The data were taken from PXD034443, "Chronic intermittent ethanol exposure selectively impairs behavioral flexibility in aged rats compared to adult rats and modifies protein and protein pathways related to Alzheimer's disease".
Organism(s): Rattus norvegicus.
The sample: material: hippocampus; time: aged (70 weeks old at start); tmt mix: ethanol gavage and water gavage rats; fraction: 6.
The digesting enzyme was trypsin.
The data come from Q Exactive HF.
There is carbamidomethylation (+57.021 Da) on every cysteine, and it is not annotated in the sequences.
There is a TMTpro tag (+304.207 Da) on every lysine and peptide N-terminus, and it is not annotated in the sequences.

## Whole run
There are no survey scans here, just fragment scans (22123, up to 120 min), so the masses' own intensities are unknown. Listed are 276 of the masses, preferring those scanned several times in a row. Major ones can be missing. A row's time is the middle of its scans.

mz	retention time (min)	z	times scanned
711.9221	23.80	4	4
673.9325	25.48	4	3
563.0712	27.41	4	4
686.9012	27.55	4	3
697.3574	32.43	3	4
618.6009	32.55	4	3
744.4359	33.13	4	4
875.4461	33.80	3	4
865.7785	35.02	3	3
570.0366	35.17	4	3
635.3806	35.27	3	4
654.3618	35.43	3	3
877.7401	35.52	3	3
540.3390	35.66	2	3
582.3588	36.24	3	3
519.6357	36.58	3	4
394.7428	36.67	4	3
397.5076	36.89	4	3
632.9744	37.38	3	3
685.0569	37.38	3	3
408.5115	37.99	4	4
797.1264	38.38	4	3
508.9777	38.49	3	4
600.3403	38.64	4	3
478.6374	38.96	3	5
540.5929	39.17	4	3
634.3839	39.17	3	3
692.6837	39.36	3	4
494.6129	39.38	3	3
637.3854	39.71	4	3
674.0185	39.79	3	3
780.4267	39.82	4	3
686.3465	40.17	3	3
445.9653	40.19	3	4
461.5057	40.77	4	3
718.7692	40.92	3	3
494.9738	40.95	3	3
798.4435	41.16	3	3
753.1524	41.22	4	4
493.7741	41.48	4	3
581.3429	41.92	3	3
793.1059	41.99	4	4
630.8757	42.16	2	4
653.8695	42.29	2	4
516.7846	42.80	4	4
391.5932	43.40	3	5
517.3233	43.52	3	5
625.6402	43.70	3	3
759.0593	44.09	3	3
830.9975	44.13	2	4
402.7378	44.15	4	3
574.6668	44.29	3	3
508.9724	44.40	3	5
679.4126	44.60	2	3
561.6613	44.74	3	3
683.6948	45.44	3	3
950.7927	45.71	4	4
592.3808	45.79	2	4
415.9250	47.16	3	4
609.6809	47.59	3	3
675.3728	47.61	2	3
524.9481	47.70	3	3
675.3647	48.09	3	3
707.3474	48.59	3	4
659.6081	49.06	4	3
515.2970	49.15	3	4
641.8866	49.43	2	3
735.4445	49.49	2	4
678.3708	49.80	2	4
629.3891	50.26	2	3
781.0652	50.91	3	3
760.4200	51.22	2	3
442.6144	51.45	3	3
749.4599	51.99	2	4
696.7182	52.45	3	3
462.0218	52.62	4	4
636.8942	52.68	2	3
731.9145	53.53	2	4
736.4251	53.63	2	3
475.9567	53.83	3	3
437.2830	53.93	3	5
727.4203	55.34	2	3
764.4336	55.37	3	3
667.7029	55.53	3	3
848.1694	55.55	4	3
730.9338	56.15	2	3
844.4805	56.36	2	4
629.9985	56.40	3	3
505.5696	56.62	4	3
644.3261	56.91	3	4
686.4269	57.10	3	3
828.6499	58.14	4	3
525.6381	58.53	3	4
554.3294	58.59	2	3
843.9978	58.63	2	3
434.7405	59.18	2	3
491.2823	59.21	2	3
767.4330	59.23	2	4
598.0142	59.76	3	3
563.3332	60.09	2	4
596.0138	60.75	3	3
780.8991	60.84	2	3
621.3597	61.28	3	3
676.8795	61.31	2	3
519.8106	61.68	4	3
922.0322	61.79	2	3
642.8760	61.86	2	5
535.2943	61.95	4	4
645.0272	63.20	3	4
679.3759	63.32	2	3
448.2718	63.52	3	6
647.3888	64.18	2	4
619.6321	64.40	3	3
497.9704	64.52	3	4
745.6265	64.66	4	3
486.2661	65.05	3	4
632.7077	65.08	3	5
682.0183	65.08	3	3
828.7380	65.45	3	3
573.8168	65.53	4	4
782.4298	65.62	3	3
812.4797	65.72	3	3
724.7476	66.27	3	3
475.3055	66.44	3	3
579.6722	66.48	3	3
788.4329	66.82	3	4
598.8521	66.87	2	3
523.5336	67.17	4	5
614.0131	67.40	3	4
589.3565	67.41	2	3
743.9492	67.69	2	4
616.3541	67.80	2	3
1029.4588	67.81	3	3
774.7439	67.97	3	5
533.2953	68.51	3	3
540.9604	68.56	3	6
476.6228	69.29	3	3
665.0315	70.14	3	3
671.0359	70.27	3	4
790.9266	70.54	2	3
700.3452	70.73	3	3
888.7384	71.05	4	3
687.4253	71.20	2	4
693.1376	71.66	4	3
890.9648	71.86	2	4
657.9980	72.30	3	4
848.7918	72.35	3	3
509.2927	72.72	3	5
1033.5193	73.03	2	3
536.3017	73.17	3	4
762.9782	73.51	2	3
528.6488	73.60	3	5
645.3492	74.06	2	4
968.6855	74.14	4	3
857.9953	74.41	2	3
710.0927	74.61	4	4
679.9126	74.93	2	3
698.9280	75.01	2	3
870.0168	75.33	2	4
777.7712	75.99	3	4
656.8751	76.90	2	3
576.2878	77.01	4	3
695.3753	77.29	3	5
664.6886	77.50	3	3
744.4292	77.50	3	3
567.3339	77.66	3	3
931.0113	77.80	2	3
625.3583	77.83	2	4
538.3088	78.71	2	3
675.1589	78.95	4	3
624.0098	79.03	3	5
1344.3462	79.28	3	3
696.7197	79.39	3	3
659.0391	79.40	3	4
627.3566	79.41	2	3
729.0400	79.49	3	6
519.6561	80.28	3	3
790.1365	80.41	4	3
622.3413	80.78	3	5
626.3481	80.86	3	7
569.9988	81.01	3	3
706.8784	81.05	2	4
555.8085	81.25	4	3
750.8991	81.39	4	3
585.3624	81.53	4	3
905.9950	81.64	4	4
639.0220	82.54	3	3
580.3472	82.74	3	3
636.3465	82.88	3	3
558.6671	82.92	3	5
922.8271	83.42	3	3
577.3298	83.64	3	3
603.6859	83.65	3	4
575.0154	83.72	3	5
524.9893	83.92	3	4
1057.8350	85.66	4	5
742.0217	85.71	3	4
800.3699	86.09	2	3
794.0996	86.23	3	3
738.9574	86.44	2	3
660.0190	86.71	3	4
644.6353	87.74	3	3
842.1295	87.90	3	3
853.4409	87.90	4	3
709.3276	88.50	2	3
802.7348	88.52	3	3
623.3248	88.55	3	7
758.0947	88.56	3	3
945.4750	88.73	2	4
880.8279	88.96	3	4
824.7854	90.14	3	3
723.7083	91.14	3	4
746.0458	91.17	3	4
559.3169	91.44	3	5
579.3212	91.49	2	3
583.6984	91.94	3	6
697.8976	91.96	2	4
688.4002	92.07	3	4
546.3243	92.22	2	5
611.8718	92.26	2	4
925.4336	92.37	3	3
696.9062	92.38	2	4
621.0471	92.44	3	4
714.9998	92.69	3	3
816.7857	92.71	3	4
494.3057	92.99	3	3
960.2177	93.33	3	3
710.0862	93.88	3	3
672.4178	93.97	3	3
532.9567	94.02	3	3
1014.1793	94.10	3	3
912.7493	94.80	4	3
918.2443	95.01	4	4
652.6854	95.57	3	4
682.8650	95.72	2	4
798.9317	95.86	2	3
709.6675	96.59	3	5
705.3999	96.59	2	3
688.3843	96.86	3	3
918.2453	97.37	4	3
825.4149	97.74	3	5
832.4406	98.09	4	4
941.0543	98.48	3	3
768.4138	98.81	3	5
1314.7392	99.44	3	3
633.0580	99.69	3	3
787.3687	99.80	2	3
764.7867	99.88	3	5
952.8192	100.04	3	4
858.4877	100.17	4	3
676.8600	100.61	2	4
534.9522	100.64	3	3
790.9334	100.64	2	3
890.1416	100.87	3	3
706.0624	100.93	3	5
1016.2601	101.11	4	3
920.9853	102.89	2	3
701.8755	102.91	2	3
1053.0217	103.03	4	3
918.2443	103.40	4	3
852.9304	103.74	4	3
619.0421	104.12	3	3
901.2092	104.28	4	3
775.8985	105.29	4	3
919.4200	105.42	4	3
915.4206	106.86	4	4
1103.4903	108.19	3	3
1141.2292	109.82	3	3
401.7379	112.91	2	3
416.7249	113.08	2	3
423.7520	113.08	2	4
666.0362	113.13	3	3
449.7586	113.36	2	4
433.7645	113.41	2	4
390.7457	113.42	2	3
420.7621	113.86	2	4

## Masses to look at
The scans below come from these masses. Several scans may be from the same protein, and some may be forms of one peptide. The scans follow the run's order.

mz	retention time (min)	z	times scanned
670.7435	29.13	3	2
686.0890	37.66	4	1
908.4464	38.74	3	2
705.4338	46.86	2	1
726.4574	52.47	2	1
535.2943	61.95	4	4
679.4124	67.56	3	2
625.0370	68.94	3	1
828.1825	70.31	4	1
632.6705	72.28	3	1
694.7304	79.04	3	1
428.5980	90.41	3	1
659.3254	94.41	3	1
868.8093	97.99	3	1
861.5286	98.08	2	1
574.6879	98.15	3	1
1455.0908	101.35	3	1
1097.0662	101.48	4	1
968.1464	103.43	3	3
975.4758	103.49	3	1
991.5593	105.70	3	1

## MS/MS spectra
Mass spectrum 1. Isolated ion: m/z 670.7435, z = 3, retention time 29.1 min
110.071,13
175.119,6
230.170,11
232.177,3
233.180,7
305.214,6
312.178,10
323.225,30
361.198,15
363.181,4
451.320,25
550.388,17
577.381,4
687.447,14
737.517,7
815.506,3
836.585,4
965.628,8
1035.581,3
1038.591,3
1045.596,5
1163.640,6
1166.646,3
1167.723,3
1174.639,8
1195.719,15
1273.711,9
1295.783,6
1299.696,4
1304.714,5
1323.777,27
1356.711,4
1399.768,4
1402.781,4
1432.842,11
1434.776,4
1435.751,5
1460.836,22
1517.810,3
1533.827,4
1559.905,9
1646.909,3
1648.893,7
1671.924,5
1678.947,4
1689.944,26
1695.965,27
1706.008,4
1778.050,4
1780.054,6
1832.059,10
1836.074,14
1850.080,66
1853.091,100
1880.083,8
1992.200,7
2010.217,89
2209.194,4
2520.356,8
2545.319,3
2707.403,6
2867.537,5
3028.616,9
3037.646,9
Marked peaks:
110.071,imm H
305.214,cleaved tag
451.320,y1
550.388,y2
687.447,y3
737.517,b1
815.506,y4
836.585,b2
965.628,b3
1045.596,y6
1167.723,a5
1174.639,y7
1195.719,b5
1273.711,y8
1295.783,a6
1323.777,b6
1432.842,a7
1460.836,b7
1559.905,b8
2010.217,precursor
Best candidate: KVETEQHVK (firm, 99%)

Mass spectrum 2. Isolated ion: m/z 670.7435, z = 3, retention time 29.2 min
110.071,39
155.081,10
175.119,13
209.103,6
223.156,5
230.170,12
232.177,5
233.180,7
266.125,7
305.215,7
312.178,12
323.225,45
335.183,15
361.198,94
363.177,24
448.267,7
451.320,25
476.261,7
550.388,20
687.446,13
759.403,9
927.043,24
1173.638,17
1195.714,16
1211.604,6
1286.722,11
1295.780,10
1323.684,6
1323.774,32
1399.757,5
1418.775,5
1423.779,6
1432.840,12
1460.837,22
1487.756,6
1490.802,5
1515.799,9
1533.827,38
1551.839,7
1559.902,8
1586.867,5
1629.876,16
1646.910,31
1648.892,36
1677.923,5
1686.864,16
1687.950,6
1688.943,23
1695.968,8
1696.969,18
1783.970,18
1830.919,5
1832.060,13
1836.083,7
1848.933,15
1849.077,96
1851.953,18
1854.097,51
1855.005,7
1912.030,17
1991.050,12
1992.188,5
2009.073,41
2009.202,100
The same precursor as scan 1 and at about the same time. The peaks in common include that scan's b5, b6, b7, b8, y1, y2 and y3.
Marked peaks:
110.071,imm H
305.215,cleaved tag
451.320,y1
550.388,y2
687.446,y3
1195.714,b5
1295.780,a6
1323.774,b6
1432.840,a7
1460.837,b7
1559.902,b8
Best candidate: KVETEQHVK (good, 90%)

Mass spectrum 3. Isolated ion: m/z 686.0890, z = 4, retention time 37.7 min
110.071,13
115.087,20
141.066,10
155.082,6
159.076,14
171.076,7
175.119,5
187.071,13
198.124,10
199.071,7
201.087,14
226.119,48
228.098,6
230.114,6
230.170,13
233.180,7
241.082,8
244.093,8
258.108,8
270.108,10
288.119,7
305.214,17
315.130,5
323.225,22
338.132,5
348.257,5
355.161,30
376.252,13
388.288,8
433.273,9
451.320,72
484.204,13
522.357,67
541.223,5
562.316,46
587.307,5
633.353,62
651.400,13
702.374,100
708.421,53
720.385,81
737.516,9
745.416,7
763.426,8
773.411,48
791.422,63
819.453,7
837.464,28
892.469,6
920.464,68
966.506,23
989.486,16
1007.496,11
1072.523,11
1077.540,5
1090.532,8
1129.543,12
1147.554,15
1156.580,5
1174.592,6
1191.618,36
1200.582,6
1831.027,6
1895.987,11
Marked peaks:
141.066,internal-AS-H2O
159.076,internal-AS
187.071,internal-GE
198.124,internal-PQ-CO
201.087,internal-EA
226.119,internal-PQ
230.114,internal-ASA
244.093,internal-ADG
258.108,internal-QE
270.108,internal-EAS-H2O
288.119,internal-EAS
305.214,cleaved tag
315.130,internal-GAAD
348.257,a1
355.161,internal-PQE
376.252,b1
433.273,b2
451.320,y1
484.204,internal-PQEE
522.357,y2
541.223,internal-PQEEG
562.316,b3
587.307,y8-H2O 2+
633.353,b4
651.400,y3
702.374,b5-H2O
708.421,y4
720.385,b5
763.426,a6
773.411,b6-H2O
791.422,b6
819.453,y5-H2O
837.464,y5
892.469,a7
920.464,b7
966.506,y6
989.486,b8-H2O
1007.496,b8
1077.540,y7-NH3
1147.554,b10-H2O
1174.592,y8-NH3
1191.618,y8
Best candidate: AGEASAESTGAADGAPQEEGEAK (firm, 99%)

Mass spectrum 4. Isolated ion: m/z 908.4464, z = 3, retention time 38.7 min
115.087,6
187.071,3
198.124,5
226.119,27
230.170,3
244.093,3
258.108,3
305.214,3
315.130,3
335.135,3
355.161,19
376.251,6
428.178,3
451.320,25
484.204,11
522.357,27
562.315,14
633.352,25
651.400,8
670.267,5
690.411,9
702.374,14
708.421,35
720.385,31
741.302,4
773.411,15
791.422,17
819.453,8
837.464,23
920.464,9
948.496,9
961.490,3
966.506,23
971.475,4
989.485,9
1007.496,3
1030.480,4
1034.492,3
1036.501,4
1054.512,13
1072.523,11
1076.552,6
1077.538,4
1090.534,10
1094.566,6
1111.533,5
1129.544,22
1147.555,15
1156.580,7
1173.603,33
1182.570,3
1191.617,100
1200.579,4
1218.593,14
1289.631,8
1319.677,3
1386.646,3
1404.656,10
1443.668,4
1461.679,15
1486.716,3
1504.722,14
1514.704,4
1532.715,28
Against scan 3, the neutral mass is about 18.01 Da lighter. Recurring here: that scan's b7, y1, y2, y3, y4, y5, y6 and y8. Moved by the same mass: that scan's b8 to 989.485.
Marked peaks:
187.071,internal-GE
198.124,internal-PQ-CO
226.119,internal-PQ
244.093,internal-ADG
258.108,internal-QE
305.214,cleaved tag
315.130,internal-GAAD
355.161,internal-PQE
376.251,b1
451.320,y1
484.204,internal-PQEE
522.357,y2
562.315,b3
633.352,b4
651.400,y3
670.267,internal-PQEEGE
690.411,y4-H2O
702.374,b5-H2O
708.421,y4
720.385,b5
773.411,b6-H2O
791.422,b6
819.453,y5-H2O
837.464,y5
920.464,b7
948.496,y6-H2O
961.490,a8
966.506,y6
971.475,b8-H2O
989.485,b8
1072.523,b9-H2O
1076.552,y7-H2O
1077.538,y7-NH3
1090.534,b9
1094.566,y7
1129.544,b10-H2O
1147.555,b10
1173.603,y8-H2O
1191.617,y8
1200.579,b11-H2O
1218.593,b11
1289.631,b12
1319.677,y10
1386.646,b13-H2O
1404.656,b13
1443.668,b14-H2O
1461.679,b14
1504.722,a15
1514.704,b15-H2O
1532.715,b15
Best candidate: AGEASAES[Dehydrated]TGAADGAPQEEGEAK (tentative, 50%); AGEASAEST[Dehydrated]GAADGAPQEEGEAK (speculative, 35%)
These differ only in where the modification sits.

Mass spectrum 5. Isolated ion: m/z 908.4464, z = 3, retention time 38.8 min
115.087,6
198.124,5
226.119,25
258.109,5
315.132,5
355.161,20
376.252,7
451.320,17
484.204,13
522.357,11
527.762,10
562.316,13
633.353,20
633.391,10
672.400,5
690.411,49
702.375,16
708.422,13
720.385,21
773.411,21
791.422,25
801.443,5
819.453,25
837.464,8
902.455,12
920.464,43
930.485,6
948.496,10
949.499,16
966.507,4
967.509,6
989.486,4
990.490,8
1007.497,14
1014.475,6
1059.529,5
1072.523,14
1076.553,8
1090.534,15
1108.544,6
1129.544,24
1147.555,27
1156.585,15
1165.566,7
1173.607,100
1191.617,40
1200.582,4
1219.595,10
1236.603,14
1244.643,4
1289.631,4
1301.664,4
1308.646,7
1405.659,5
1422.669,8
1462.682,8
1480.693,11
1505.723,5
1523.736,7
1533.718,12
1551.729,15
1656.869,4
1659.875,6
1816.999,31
Marked peaks: nothing assigned
Best candidate: unknown

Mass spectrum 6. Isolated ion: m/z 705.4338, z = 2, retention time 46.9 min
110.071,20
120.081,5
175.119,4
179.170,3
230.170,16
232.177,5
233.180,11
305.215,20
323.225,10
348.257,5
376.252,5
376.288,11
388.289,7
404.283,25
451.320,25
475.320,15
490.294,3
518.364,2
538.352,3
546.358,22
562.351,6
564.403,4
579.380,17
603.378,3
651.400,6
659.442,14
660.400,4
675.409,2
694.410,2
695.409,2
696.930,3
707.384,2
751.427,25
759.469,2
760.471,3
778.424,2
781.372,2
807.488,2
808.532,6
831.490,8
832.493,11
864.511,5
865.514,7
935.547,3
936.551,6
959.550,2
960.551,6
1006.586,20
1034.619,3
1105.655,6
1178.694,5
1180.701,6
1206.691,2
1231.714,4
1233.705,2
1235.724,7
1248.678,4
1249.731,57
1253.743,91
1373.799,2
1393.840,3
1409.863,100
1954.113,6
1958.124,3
Marked peaks:
305.215,cleaved tag
376.288,a1
404.283,b1
451.320,y1
475.320,b2
518.364,a3
546.358,b3
562.351,y2-NH3
579.380,y2
659.442,b4
694.410,y3
751.427,y4
831.490,b6
864.511,y5
935.547,y6
959.550,b7
1006.586,y7
1409.863,precursor
Best candidate: VAAIGDQK (firm, 99%)

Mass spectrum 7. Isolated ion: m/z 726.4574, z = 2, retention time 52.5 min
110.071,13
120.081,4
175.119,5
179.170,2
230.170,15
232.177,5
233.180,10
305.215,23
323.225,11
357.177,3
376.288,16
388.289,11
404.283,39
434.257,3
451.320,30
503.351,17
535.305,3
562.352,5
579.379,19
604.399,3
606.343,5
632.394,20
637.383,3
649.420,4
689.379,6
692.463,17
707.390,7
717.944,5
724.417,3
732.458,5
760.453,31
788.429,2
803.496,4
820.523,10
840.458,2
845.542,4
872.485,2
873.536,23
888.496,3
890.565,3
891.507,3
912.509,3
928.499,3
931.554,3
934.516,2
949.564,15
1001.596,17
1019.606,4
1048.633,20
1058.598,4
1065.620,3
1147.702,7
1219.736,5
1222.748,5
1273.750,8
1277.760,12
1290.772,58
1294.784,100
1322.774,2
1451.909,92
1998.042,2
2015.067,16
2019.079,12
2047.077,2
Marked peaks:
305.215,cleaved tag
357.177,internal-VEQ
376.288,a1
404.283,b1
451.320,y1
503.351,b2
562.352,y2-NH3
579.379,y2
604.399,a3
632.394,b3
692.463,y3
717.944,precursor-NH3 2+
732.458,a4
760.453,b4
803.496,y4-NH3
820.523,y4
845.542,a5
873.536,b5
931.554,y5-H2O
949.564,y5
1001.596,b6
1048.633,y6
1451.909,precursor
Best candidate: VVEQLQK (firm, 99%)

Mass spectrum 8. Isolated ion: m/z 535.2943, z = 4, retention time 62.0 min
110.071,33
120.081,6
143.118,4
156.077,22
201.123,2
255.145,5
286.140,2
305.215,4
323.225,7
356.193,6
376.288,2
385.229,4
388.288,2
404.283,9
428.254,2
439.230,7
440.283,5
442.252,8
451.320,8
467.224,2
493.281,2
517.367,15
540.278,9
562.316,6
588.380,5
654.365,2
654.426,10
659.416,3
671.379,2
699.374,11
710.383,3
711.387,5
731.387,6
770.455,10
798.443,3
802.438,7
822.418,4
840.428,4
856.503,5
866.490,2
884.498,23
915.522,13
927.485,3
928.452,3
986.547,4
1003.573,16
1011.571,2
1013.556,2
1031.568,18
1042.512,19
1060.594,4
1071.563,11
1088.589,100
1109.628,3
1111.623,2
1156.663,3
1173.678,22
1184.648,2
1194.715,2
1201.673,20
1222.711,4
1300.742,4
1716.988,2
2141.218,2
Marked peaks: nothing assigned
Best candidate: unknown

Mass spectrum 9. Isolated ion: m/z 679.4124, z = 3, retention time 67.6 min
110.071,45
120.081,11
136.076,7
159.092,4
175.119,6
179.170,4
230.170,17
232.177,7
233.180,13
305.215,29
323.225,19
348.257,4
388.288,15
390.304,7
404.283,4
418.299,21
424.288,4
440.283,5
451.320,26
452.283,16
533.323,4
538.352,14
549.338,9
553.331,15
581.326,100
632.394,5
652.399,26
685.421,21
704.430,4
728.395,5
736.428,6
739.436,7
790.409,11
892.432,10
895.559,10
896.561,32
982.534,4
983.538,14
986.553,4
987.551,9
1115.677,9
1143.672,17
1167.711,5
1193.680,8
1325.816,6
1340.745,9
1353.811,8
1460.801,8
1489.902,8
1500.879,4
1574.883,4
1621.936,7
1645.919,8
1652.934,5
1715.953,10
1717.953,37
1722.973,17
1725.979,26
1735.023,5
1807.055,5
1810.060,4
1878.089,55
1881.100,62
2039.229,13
Marked peaks: nothing assigned
Best candidate: unidentified

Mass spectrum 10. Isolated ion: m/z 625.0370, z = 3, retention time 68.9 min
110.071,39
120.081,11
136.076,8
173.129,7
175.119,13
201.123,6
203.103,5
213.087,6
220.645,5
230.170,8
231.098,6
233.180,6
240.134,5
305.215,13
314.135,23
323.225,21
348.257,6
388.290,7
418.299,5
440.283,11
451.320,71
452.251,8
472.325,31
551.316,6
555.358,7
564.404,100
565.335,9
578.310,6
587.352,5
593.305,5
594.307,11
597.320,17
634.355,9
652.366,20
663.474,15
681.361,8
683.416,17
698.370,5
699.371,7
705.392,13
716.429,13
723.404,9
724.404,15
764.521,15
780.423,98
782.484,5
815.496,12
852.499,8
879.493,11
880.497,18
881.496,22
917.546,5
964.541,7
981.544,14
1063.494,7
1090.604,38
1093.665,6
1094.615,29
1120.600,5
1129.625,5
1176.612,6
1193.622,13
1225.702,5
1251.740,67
Marked peaks:
305.215,cleaved tag
451.320,y1
452.251,b1
564.404,y2
565.335,b2
634.355,b3-H2O
652.366,b3
663.474,y3
705.392,b4-H2O
716.429,b5-CH4SO
723.404,b4
764.521,y4
780.423,b5
815.496,b6-CH4SO
879.493,b6
Best candidate: M[Oxidation]LSAGVTETVLK (firm, 99%)

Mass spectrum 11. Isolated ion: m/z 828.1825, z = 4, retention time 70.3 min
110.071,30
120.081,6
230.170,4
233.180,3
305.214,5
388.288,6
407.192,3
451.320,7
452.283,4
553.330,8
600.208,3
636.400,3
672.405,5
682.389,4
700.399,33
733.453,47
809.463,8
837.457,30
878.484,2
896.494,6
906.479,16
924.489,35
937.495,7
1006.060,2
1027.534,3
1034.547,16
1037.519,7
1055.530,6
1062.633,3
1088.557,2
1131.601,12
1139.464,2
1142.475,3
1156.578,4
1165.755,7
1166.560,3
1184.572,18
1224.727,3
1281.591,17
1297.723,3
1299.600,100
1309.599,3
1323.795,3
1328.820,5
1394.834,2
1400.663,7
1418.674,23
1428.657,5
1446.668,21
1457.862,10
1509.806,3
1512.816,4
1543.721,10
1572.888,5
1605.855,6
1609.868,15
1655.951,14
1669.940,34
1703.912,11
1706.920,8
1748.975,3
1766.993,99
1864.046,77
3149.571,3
Marked peaks:
110.071,imm H
120.081,imm F
305.214,cleaved tag
407.192,internal-PPPD
451.320,y1
452.283,b1
553.330,b2
636.400,y3
672.405,a3
682.389,b3-H2O
700.399,b3
733.453,y4
809.463,a4
837.457,b4
896.494,a5
906.479,b5-H2O
924.489,b5
937.495,internal-PDEYK
1006.060,y12 2+
1027.534,a6
1034.547,internal-PPDEYK
1037.519,b6-H2O
1055.530,b6
1156.578,a7
1165.755,y5
1166.560,b7-H2O
1184.572,b7
1281.591,b8-H2O
1299.600,b8
1328.820,y6
1418.674,a9
1428.657,b9-H2O
1446.668,b9
1457.862,y7
1543.721,b10
1572.888,y8
1669.940,y9
1748.975,y10-H2O
1766.993,y10
1864.046,y11
Best candidate: FTFHSMEDFPPPDEYKPGQK (firm, 99%)

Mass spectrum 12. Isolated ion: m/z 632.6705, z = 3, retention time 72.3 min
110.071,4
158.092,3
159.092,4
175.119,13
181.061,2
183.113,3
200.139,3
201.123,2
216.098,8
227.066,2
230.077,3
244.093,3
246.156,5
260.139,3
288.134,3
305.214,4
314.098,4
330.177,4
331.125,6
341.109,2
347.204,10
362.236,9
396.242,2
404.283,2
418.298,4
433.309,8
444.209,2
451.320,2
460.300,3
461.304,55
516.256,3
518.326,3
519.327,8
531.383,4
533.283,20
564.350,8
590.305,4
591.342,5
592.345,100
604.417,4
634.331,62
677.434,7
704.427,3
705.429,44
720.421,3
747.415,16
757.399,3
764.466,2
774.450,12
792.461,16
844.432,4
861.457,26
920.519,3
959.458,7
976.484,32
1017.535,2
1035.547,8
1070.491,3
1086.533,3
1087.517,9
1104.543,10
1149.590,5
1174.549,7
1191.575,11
Marked peaks:
158.092,y1-NH3
159.092,imm W
175.119,y1
183.113,internal-LS-H2O
201.123,internal-LS
216.098,internal-SQ
230.077,internal-DN
244.093,internal-QD
246.156,y2
260.139,internal-TW-CO
288.134,internal-TW
305.214,cleaved tag
330.177,y3-NH3
331.125,internal-SQD
347.204,y3
362.236,b1
433.309,a2
444.209,internal-LSQD
461.304,b2
516.256,y4-NH3
533.283,y4
564.350,a3
592.345,b3
634.331,y5
677.434,a4
705.429,b4
747.415,y6
764.466,a5
774.450,b5-H2O
792.461,b5
844.432,y7-NH3
861.457,y7
920.519,b6
959.458,y8-NH3
976.484,y8
1017.535,b7-H2O
1035.547,b7
1086.533,y9-H2O
1087.517,y9-NH3
1104.543,y9
1149.590,b8
1174.549,y10-NH3
1191.575,y10
Best candidate: GVMLSQDNITWTAR (firm, 99%)

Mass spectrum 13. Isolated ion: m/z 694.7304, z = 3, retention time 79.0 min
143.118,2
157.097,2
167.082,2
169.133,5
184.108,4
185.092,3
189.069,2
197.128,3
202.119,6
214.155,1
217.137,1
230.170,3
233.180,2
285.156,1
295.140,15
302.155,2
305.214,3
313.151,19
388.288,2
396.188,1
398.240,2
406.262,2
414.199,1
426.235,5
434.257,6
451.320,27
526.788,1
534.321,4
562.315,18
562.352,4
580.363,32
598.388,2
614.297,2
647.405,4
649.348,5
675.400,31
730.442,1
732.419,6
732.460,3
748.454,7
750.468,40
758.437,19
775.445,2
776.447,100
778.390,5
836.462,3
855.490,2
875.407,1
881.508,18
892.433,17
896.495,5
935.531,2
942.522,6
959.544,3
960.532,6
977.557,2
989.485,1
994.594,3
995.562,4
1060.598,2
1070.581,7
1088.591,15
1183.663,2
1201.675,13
Marked peaks:
157.097,internal-PS-CO
167.082,internal-PS-H2O
185.092,internal-PS
189.069,internal-MG
295.140,internal-PSQ-H2O
302.155,internal-LMG
305.214,cleaved tag
313.151,internal-PSQ
406.262,a1
414.199,internal-TPSQ
426.235,internal-PSQL
434.257,b1
451.320,y1
534.321,a2
562.315,b2
562.352,y2-H2O
580.363,y2
614.297,internal-PSQLMG
647.405,a3
675.400,b3
732.460,y4-H2O
748.454,a4
750.468,y4
758.437,b4-H2O
776.447,b4
855.490,b5-H2O
881.508,y5
942.522,b6-H2O
960.532,b6
977.557,y6-NH3
994.594,y6
1060.598,a7
1070.581,b7-H2O
1088.591,b7
1183.663,b8-H2O
1201.675,b8
Best candidate: EQLTPSQLMGLEK (firm, 99%)

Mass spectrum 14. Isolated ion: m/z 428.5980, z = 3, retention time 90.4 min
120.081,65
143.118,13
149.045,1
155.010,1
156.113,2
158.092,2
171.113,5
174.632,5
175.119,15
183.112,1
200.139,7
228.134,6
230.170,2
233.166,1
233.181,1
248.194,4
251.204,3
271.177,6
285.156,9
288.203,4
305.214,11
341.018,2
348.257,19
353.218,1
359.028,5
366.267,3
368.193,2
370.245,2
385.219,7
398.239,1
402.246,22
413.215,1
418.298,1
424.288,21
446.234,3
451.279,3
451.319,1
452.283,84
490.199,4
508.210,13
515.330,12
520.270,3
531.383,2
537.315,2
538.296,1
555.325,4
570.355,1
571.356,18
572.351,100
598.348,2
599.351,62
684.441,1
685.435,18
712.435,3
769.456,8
Marked peaks:
120.081,imm F
143.118,internal-LG-CO
158.092,y1-NH3
171.113,internal-LG
175.119,y1
200.139,internal-LN-CO
228.134,internal-LN
271.177,y2-NH3
285.156,internal-GLN
288.203,y2
305.214,cleaved tag
385.219,y3-NH3
398.239,internal-LGLN
402.246,y3
424.288,a1
452.283,b1
515.330,y4
555.325,y5-NH3
571.356,a2
572.351,y5
599.351,b2
684.441,a3
685.435,y6
712.435,b3
769.456,b4
Best candidate: FFLGLNIR (firm, 99%)

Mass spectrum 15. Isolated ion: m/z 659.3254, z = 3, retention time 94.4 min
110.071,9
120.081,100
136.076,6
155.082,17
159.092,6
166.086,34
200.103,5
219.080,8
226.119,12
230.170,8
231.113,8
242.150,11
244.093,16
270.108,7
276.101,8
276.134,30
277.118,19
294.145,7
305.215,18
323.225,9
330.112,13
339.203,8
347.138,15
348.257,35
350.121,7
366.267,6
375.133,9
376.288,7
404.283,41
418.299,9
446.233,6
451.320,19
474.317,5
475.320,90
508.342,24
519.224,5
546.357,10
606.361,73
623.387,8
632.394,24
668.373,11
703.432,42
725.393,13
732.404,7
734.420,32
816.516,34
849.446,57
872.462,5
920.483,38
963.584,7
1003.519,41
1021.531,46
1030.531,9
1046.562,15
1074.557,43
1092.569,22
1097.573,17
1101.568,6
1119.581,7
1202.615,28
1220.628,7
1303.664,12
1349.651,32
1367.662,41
Marked peaks: nothing assigned
Best candidate: no confident match

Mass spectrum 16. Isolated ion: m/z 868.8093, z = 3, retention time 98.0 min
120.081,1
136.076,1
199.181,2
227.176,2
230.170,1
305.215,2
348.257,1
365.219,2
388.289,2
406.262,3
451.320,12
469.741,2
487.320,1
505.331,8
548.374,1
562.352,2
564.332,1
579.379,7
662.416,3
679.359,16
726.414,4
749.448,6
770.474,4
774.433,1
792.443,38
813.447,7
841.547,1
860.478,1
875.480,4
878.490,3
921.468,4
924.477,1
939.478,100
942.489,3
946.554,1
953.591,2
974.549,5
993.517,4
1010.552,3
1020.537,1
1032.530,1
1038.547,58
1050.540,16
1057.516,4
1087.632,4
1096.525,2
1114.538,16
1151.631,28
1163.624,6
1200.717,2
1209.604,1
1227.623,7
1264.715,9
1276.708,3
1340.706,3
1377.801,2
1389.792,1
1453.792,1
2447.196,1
Marked peaks:
199.181,internal-LL-CO
227.176,internal-LL
305.215,cleaved tag
406.262,b1
451.320,y1
562.352,y2-NH3
564.332,b3
579.379,y2
662.416,y3-CH4SO
679.359,b4
726.414,y3
749.448,y4-CH4SO
774.433,b5-H2O
792.443,b5
813.447,y4
875.480,b6-CH4SO
878.490,y5-CH4SO
921.468,b6-H2O
924.477,y5-H2O
939.478,b6
942.489,y5
974.549,b7-CH4SO
993.517,y6-CH4SO
1010.552,a7
1020.537,b7-H2O
1038.547,b7
1050.540,y7-CH4SO
1057.516,y6
1087.632,b8-CH4SO
1096.525,y7-H2O
1114.538,y7
1151.631,b8
1163.624,y8-CH4SO
1200.717,b9-CH4SO
1209.604,y8-H2O
1227.623,y8
1264.715,b9
1276.708,y9-CH4SO
1340.706,y9
1377.801,b10
1389.792,y10-CH4SO
1453.792,y10
Best candidate: TASDLM[Oxidation]VLLLLGDESM[Oxidation]QK (firm, 99%)

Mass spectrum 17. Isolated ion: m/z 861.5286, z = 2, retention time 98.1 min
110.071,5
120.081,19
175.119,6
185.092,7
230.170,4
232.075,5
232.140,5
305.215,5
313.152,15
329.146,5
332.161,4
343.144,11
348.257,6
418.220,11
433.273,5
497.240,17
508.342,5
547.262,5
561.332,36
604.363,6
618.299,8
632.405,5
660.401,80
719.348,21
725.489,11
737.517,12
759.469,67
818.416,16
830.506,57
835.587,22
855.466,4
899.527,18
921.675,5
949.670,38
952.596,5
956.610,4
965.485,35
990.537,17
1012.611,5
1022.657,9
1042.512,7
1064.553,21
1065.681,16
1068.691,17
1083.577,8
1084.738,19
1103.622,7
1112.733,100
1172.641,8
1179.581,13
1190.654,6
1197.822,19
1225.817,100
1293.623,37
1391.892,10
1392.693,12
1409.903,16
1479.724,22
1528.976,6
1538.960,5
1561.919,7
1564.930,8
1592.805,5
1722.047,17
Marked peaks:
120.081,imm F
305.215,cleaved tag
313.152,y2
332.161,internal-PSF
497.240,y4
737.517,b1
921.675,a3
949.670,b3
1084.738,a4
1112.733,b4
1197.822,a5
1225.817,b5
1391.892,b7-H2O
1409.903,b7
1538.960,b8-H2O
1722.047,precursor
Best candidate: KVLYLPSFF (good, 95%)

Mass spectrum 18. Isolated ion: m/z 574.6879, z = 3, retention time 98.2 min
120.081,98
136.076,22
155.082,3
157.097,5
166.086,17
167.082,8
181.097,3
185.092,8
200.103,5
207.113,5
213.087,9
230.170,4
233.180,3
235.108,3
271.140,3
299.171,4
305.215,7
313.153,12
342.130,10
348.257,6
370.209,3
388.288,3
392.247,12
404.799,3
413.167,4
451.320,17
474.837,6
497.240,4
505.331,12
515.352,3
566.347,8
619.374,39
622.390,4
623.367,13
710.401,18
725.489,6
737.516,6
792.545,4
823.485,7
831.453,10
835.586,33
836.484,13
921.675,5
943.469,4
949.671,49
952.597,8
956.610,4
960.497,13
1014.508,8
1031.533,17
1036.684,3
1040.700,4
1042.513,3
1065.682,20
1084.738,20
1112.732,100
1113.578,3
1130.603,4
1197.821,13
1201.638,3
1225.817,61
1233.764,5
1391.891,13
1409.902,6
Same neutral mass as scan 17, at another charge and at about the same time. Shared peaks include that scan's b1, b3, b4, b5, b7, y2 and y4.
Marked peaks:
120.081,imm F
136.076,imm Y
157.097,internal-PS-CO
166.086,y1
167.082,internal-PS-H2O
185.092,internal-PS
207.113,internal-SF-CO
235.108,internal-SF
305.215,cleaved tag
313.153,y2
497.240,y4
737.516,b1
921.675,a3
949.671,b3
1084.738,a4
1112.732,b4
1197.821,a5
1225.817,b5
1391.891,b7-H2O
1409.902,b7
Best candidate: KVLYLPSFF (firm, 99%)

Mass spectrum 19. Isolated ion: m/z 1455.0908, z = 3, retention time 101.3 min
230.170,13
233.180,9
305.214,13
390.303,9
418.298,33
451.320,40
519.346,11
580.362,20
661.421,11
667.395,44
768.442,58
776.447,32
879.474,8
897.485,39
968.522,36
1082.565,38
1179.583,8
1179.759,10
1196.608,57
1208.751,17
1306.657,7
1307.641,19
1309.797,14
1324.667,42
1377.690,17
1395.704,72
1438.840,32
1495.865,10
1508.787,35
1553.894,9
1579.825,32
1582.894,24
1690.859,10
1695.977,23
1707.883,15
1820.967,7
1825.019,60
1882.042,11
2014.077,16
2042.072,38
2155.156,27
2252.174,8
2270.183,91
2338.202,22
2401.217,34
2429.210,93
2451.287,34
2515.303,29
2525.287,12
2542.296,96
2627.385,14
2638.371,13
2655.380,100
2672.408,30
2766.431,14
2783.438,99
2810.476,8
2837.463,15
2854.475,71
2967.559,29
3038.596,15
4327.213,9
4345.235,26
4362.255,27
Marked peaks:
305.214,cleaved tag
390.303,a1
418.298,b1
451.320,y1
519.346,b2
580.362,y2
661.421,b4
667.395,y3
768.442,y4
776.447,b5
879.474,y5-H2O
897.485,y5
968.522,y6
1082.565,y7
1179.583,y8-NH3
1196.608,y8
1208.751,b6
1306.657,y9-H2O
1307.641,y9-NH3
1309.797,b7
1324.667,y9
1377.690,y10-H2O
1395.704,y10
1438.840,b8
1495.865,b9
1508.787,y11
1579.825,y12
1582.894,b10
1690.859,y13-NH3
1695.977,b11
1707.883,y13
1820.967,y14
1825.019,b12
1882.042,b13
2014.077,a14
2042.072,b14
2155.156,b15
2252.174,b16-H2O
2270.183,b16
2525.287,b18-H2O
2638.371,b19-H2O
2766.431,b20-H2O
2837.463,b21-H2O
Best candidate: ITAADKTEGSLEGCLDCLLQALAQNNAETSEK (firm, 99%)

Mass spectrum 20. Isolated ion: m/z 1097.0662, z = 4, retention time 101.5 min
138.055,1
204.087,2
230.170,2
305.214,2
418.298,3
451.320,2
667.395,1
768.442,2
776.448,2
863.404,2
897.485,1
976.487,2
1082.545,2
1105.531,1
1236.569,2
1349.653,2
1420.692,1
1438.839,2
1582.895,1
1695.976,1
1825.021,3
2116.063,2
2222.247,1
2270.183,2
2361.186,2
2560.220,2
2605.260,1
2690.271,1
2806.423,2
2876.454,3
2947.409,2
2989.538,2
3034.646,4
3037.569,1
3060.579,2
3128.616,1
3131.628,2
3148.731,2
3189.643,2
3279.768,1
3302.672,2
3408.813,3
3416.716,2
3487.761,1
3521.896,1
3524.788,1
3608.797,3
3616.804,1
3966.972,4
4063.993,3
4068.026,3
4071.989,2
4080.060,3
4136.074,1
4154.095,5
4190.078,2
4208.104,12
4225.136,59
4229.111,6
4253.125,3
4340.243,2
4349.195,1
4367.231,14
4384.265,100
Marked peaks: nothing assigned
Best candidate: no reliable match

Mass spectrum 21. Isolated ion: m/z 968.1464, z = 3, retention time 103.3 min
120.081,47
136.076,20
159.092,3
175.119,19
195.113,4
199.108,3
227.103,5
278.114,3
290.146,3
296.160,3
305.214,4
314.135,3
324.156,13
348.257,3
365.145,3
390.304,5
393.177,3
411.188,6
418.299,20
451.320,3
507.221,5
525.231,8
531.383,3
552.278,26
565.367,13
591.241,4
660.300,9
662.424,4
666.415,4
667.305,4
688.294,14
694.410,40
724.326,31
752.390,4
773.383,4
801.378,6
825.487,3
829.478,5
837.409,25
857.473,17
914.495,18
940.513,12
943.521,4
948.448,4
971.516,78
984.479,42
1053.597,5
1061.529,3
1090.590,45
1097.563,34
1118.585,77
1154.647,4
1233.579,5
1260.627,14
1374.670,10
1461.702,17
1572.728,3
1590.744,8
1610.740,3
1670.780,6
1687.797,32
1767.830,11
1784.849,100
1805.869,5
Marked peaks:
120.081,imm F
136.076,imm Y
175.119,y1
195.113,y3 2+
199.108,internal-PE-CO
227.103,internal-PE
278.114,internal-NY
290.146,y2
305.214,cleaved tag
314.135,internal-PES
324.156,internal-PPE
365.145,internal-SNY
390.304,a1
411.188,internal-PPES
418.299,b1
525.231,internal-PPESN
552.278,y4
565.367,b2
591.241,internal-PESNY
666.415,a3
667.305,y5
688.294,internal-PPESNY
694.410,b3
724.326,y6
829.478,a4
837.409,y7
857.473,b4
914.495,b5
943.521,a6
971.516,b6
984.479,y8
1090.590,a7
1097.563,y9
1118.585,b7
1260.627,y10
1374.670,y11
1461.702,y12
1572.728,y13-H2O
1590.744,y13
1670.780,y14-NH3
1687.797,y14
1767.830,y15-NH3
1784.849,y15
1805.869,b13
Best candidate: LFEYGGFPPESNYLFLGDYVDR (firm, 99%)

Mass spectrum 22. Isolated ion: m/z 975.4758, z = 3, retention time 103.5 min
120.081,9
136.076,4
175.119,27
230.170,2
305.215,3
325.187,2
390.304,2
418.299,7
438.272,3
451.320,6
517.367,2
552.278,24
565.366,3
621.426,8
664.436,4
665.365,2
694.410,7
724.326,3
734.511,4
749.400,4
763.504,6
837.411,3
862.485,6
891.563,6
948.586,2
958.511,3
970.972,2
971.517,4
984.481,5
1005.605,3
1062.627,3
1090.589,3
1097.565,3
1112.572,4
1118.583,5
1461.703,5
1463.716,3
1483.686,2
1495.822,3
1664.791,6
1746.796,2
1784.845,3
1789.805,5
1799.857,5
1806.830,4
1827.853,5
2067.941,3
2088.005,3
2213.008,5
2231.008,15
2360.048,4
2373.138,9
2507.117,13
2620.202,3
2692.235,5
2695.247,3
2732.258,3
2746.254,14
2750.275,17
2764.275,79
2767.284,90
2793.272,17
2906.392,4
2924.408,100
Against scan 21, this peptide measures about 21.99 Da heavier. Recurring here: that scan's b7, y1, y4, y6, y7, y8, y9 and y12. Shifted by that mass: that scan's b13 to 1827.853, y15 to 1806.830.
Marked peaks:
120.081,imm F
136.076,imm Y
175.119,y1
305.215,cleaved tag
390.304,a1
418.299,b1
552.278,y4
565.366,b2
694.410,b3
724.326,y6
837.411,y7
971.517,b6
984.481,y8
1090.589,a7
1097.565,y9
1118.583,b7
1461.703,y12
1463.716,b10
1664.791,b12
1789.805,y15-NH3
1799.857,a13
1806.830,y15
1827.853,b13
2067.941,y18
2088.005,b15
2213.008,y19-H2O
2231.008,y19
2360.048,y20
2373.138,b18
2507.117,y21
2750.275,b21
2924.408,precursor
Best candidate: LFEYGGFPPESNYLFLGDYVDR with a sodium ion in place of a proton (+21.982 Da) (unlocalised) (good, 90%)

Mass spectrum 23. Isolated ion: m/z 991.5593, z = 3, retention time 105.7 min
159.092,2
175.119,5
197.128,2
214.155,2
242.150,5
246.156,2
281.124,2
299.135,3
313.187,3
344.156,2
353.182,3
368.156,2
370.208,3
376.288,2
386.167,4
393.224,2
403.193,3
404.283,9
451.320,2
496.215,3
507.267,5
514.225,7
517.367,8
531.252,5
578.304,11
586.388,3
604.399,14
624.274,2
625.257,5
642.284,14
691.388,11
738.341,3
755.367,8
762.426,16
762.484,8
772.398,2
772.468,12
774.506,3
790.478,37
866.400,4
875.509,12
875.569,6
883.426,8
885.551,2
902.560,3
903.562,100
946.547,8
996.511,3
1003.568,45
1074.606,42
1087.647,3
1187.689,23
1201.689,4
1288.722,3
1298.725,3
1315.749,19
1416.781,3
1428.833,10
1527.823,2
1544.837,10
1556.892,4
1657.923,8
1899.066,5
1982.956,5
Marked peaks:
159.092,imm W
175.119,y1
214.155,internal-QL-CO
242.150,internal-QL
246.156,y2
281.124,internal-PSN-H2O
299.135,internal-PSN
313.187,internal-QLA
344.156,internal-SQQ
370.208,internal-QQL
376.288,a1
386.167,internal-PSNS
393.224,y3
404.283,b1
507.267,y4
514.225,internal-PSNSQ
517.367,b2
578.304,y5
586.388,b3-H2O
604.399,b3
642.284,internal-PSNSQQ
691.388,y6
762.426,y7
762.484,a4
772.468,b4-H2O
790.478,b4
875.509,y8
875.569,a5
885.551,b5-H2O
903.562,b5
946.547,y9
1003.568,y10
1074.606,y11
1087.647,b7
1187.689,y12
1201.689,b8
1288.722,b9
1298.725,y13-NH3
1315.749,y13
1416.781,b10
1428.833,y14
1527.823,b11-NH3
1544.837,b11
1556.892,y15
1657.923,b12
1899.066,b14
Best candidate: VLSWIPSNSQQLQLAGALAIANFAR (firm, 99%)

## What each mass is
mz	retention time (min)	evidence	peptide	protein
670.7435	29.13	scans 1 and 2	KVETEQHVK	Arap1
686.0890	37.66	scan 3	AGEASAESTGAADGAPQEEGEAK	Basp1
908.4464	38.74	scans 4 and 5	AGEASAES[Dehydrated]TGAADGAPQEEGEAK (site uncertain)	Basp1
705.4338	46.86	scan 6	VAAIGDQK	Arap1
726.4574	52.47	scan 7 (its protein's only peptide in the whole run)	VVEQLQK	Polb (rests on one peptide)
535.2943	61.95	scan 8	unknown	-
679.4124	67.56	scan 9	unknown	-
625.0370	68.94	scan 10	M[Oxidation]LSAGVTETVLK	Rap1gds1
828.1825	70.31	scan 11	FTFHSMEDFPPPDEYKPGQK	Wipf3
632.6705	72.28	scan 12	GVMLSQDNITWTAR	Acsbg1
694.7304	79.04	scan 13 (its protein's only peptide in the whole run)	EQLTPSQLMGLEK	Tfam (rests on one peptide)
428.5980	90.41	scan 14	FFLGLNIR	Acsbg1
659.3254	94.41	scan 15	unknown	-
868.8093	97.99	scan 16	TASDLM[Oxidation]VLLLLGDESM[Oxidation]QK	Rap1gds1
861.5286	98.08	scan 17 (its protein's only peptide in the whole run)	KVLYLPSFF	Mtch1 (rests on one peptide)
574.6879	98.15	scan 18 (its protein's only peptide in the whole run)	KVLYLPSFF	Mtch1 (rests on one peptide)
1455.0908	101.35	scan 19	ITAADKTEGSLEGCLDCLLQALAQNNAETSEK	Rap1gds1
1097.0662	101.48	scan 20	unknown	-
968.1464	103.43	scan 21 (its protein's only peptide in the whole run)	LFEYGGFPPESNYLFLGDYVDR	Ppp1ca (or a close relative) (rests on one peptide)
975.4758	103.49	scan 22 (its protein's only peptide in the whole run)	LFEYGGFPPESNYLFLGDYVDR + a sodium ion in place of a proton (+21.982 Da) (site open)	Ppp1ca (or a close relative) (rests on one peptide)
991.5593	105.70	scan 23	VLSWIPSNSQQLQLAGALAIANFAR	Rap1gds1

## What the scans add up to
- Scans 1, 2 and 6: 2 peptides of Arf-GAP with Rho-GAP domain, ANK repeat and PH domain-containing protein 1 (Arap1, A0A8I6AQA1). These scans cover residues 383-390 and 1188-1196 of its 1454 residues.
- Scans 10, 16, 19 and 23: 4 peptides of Rap1 GTPase-GDP dissociation stimulator 1 (Rap1gds1, A0A0G2K1D2). These scans cover residues 13-44, 291-308, 321-345 and 398-409 of its 607 residues.
- Scans 12 and 14: 2 peptides of Long-chain-fatty-acid--CoA ligase ACSBG1 (Acsbg1, Q924N5). These scans cover residues 288-301 and 459-466 of its 721 residues.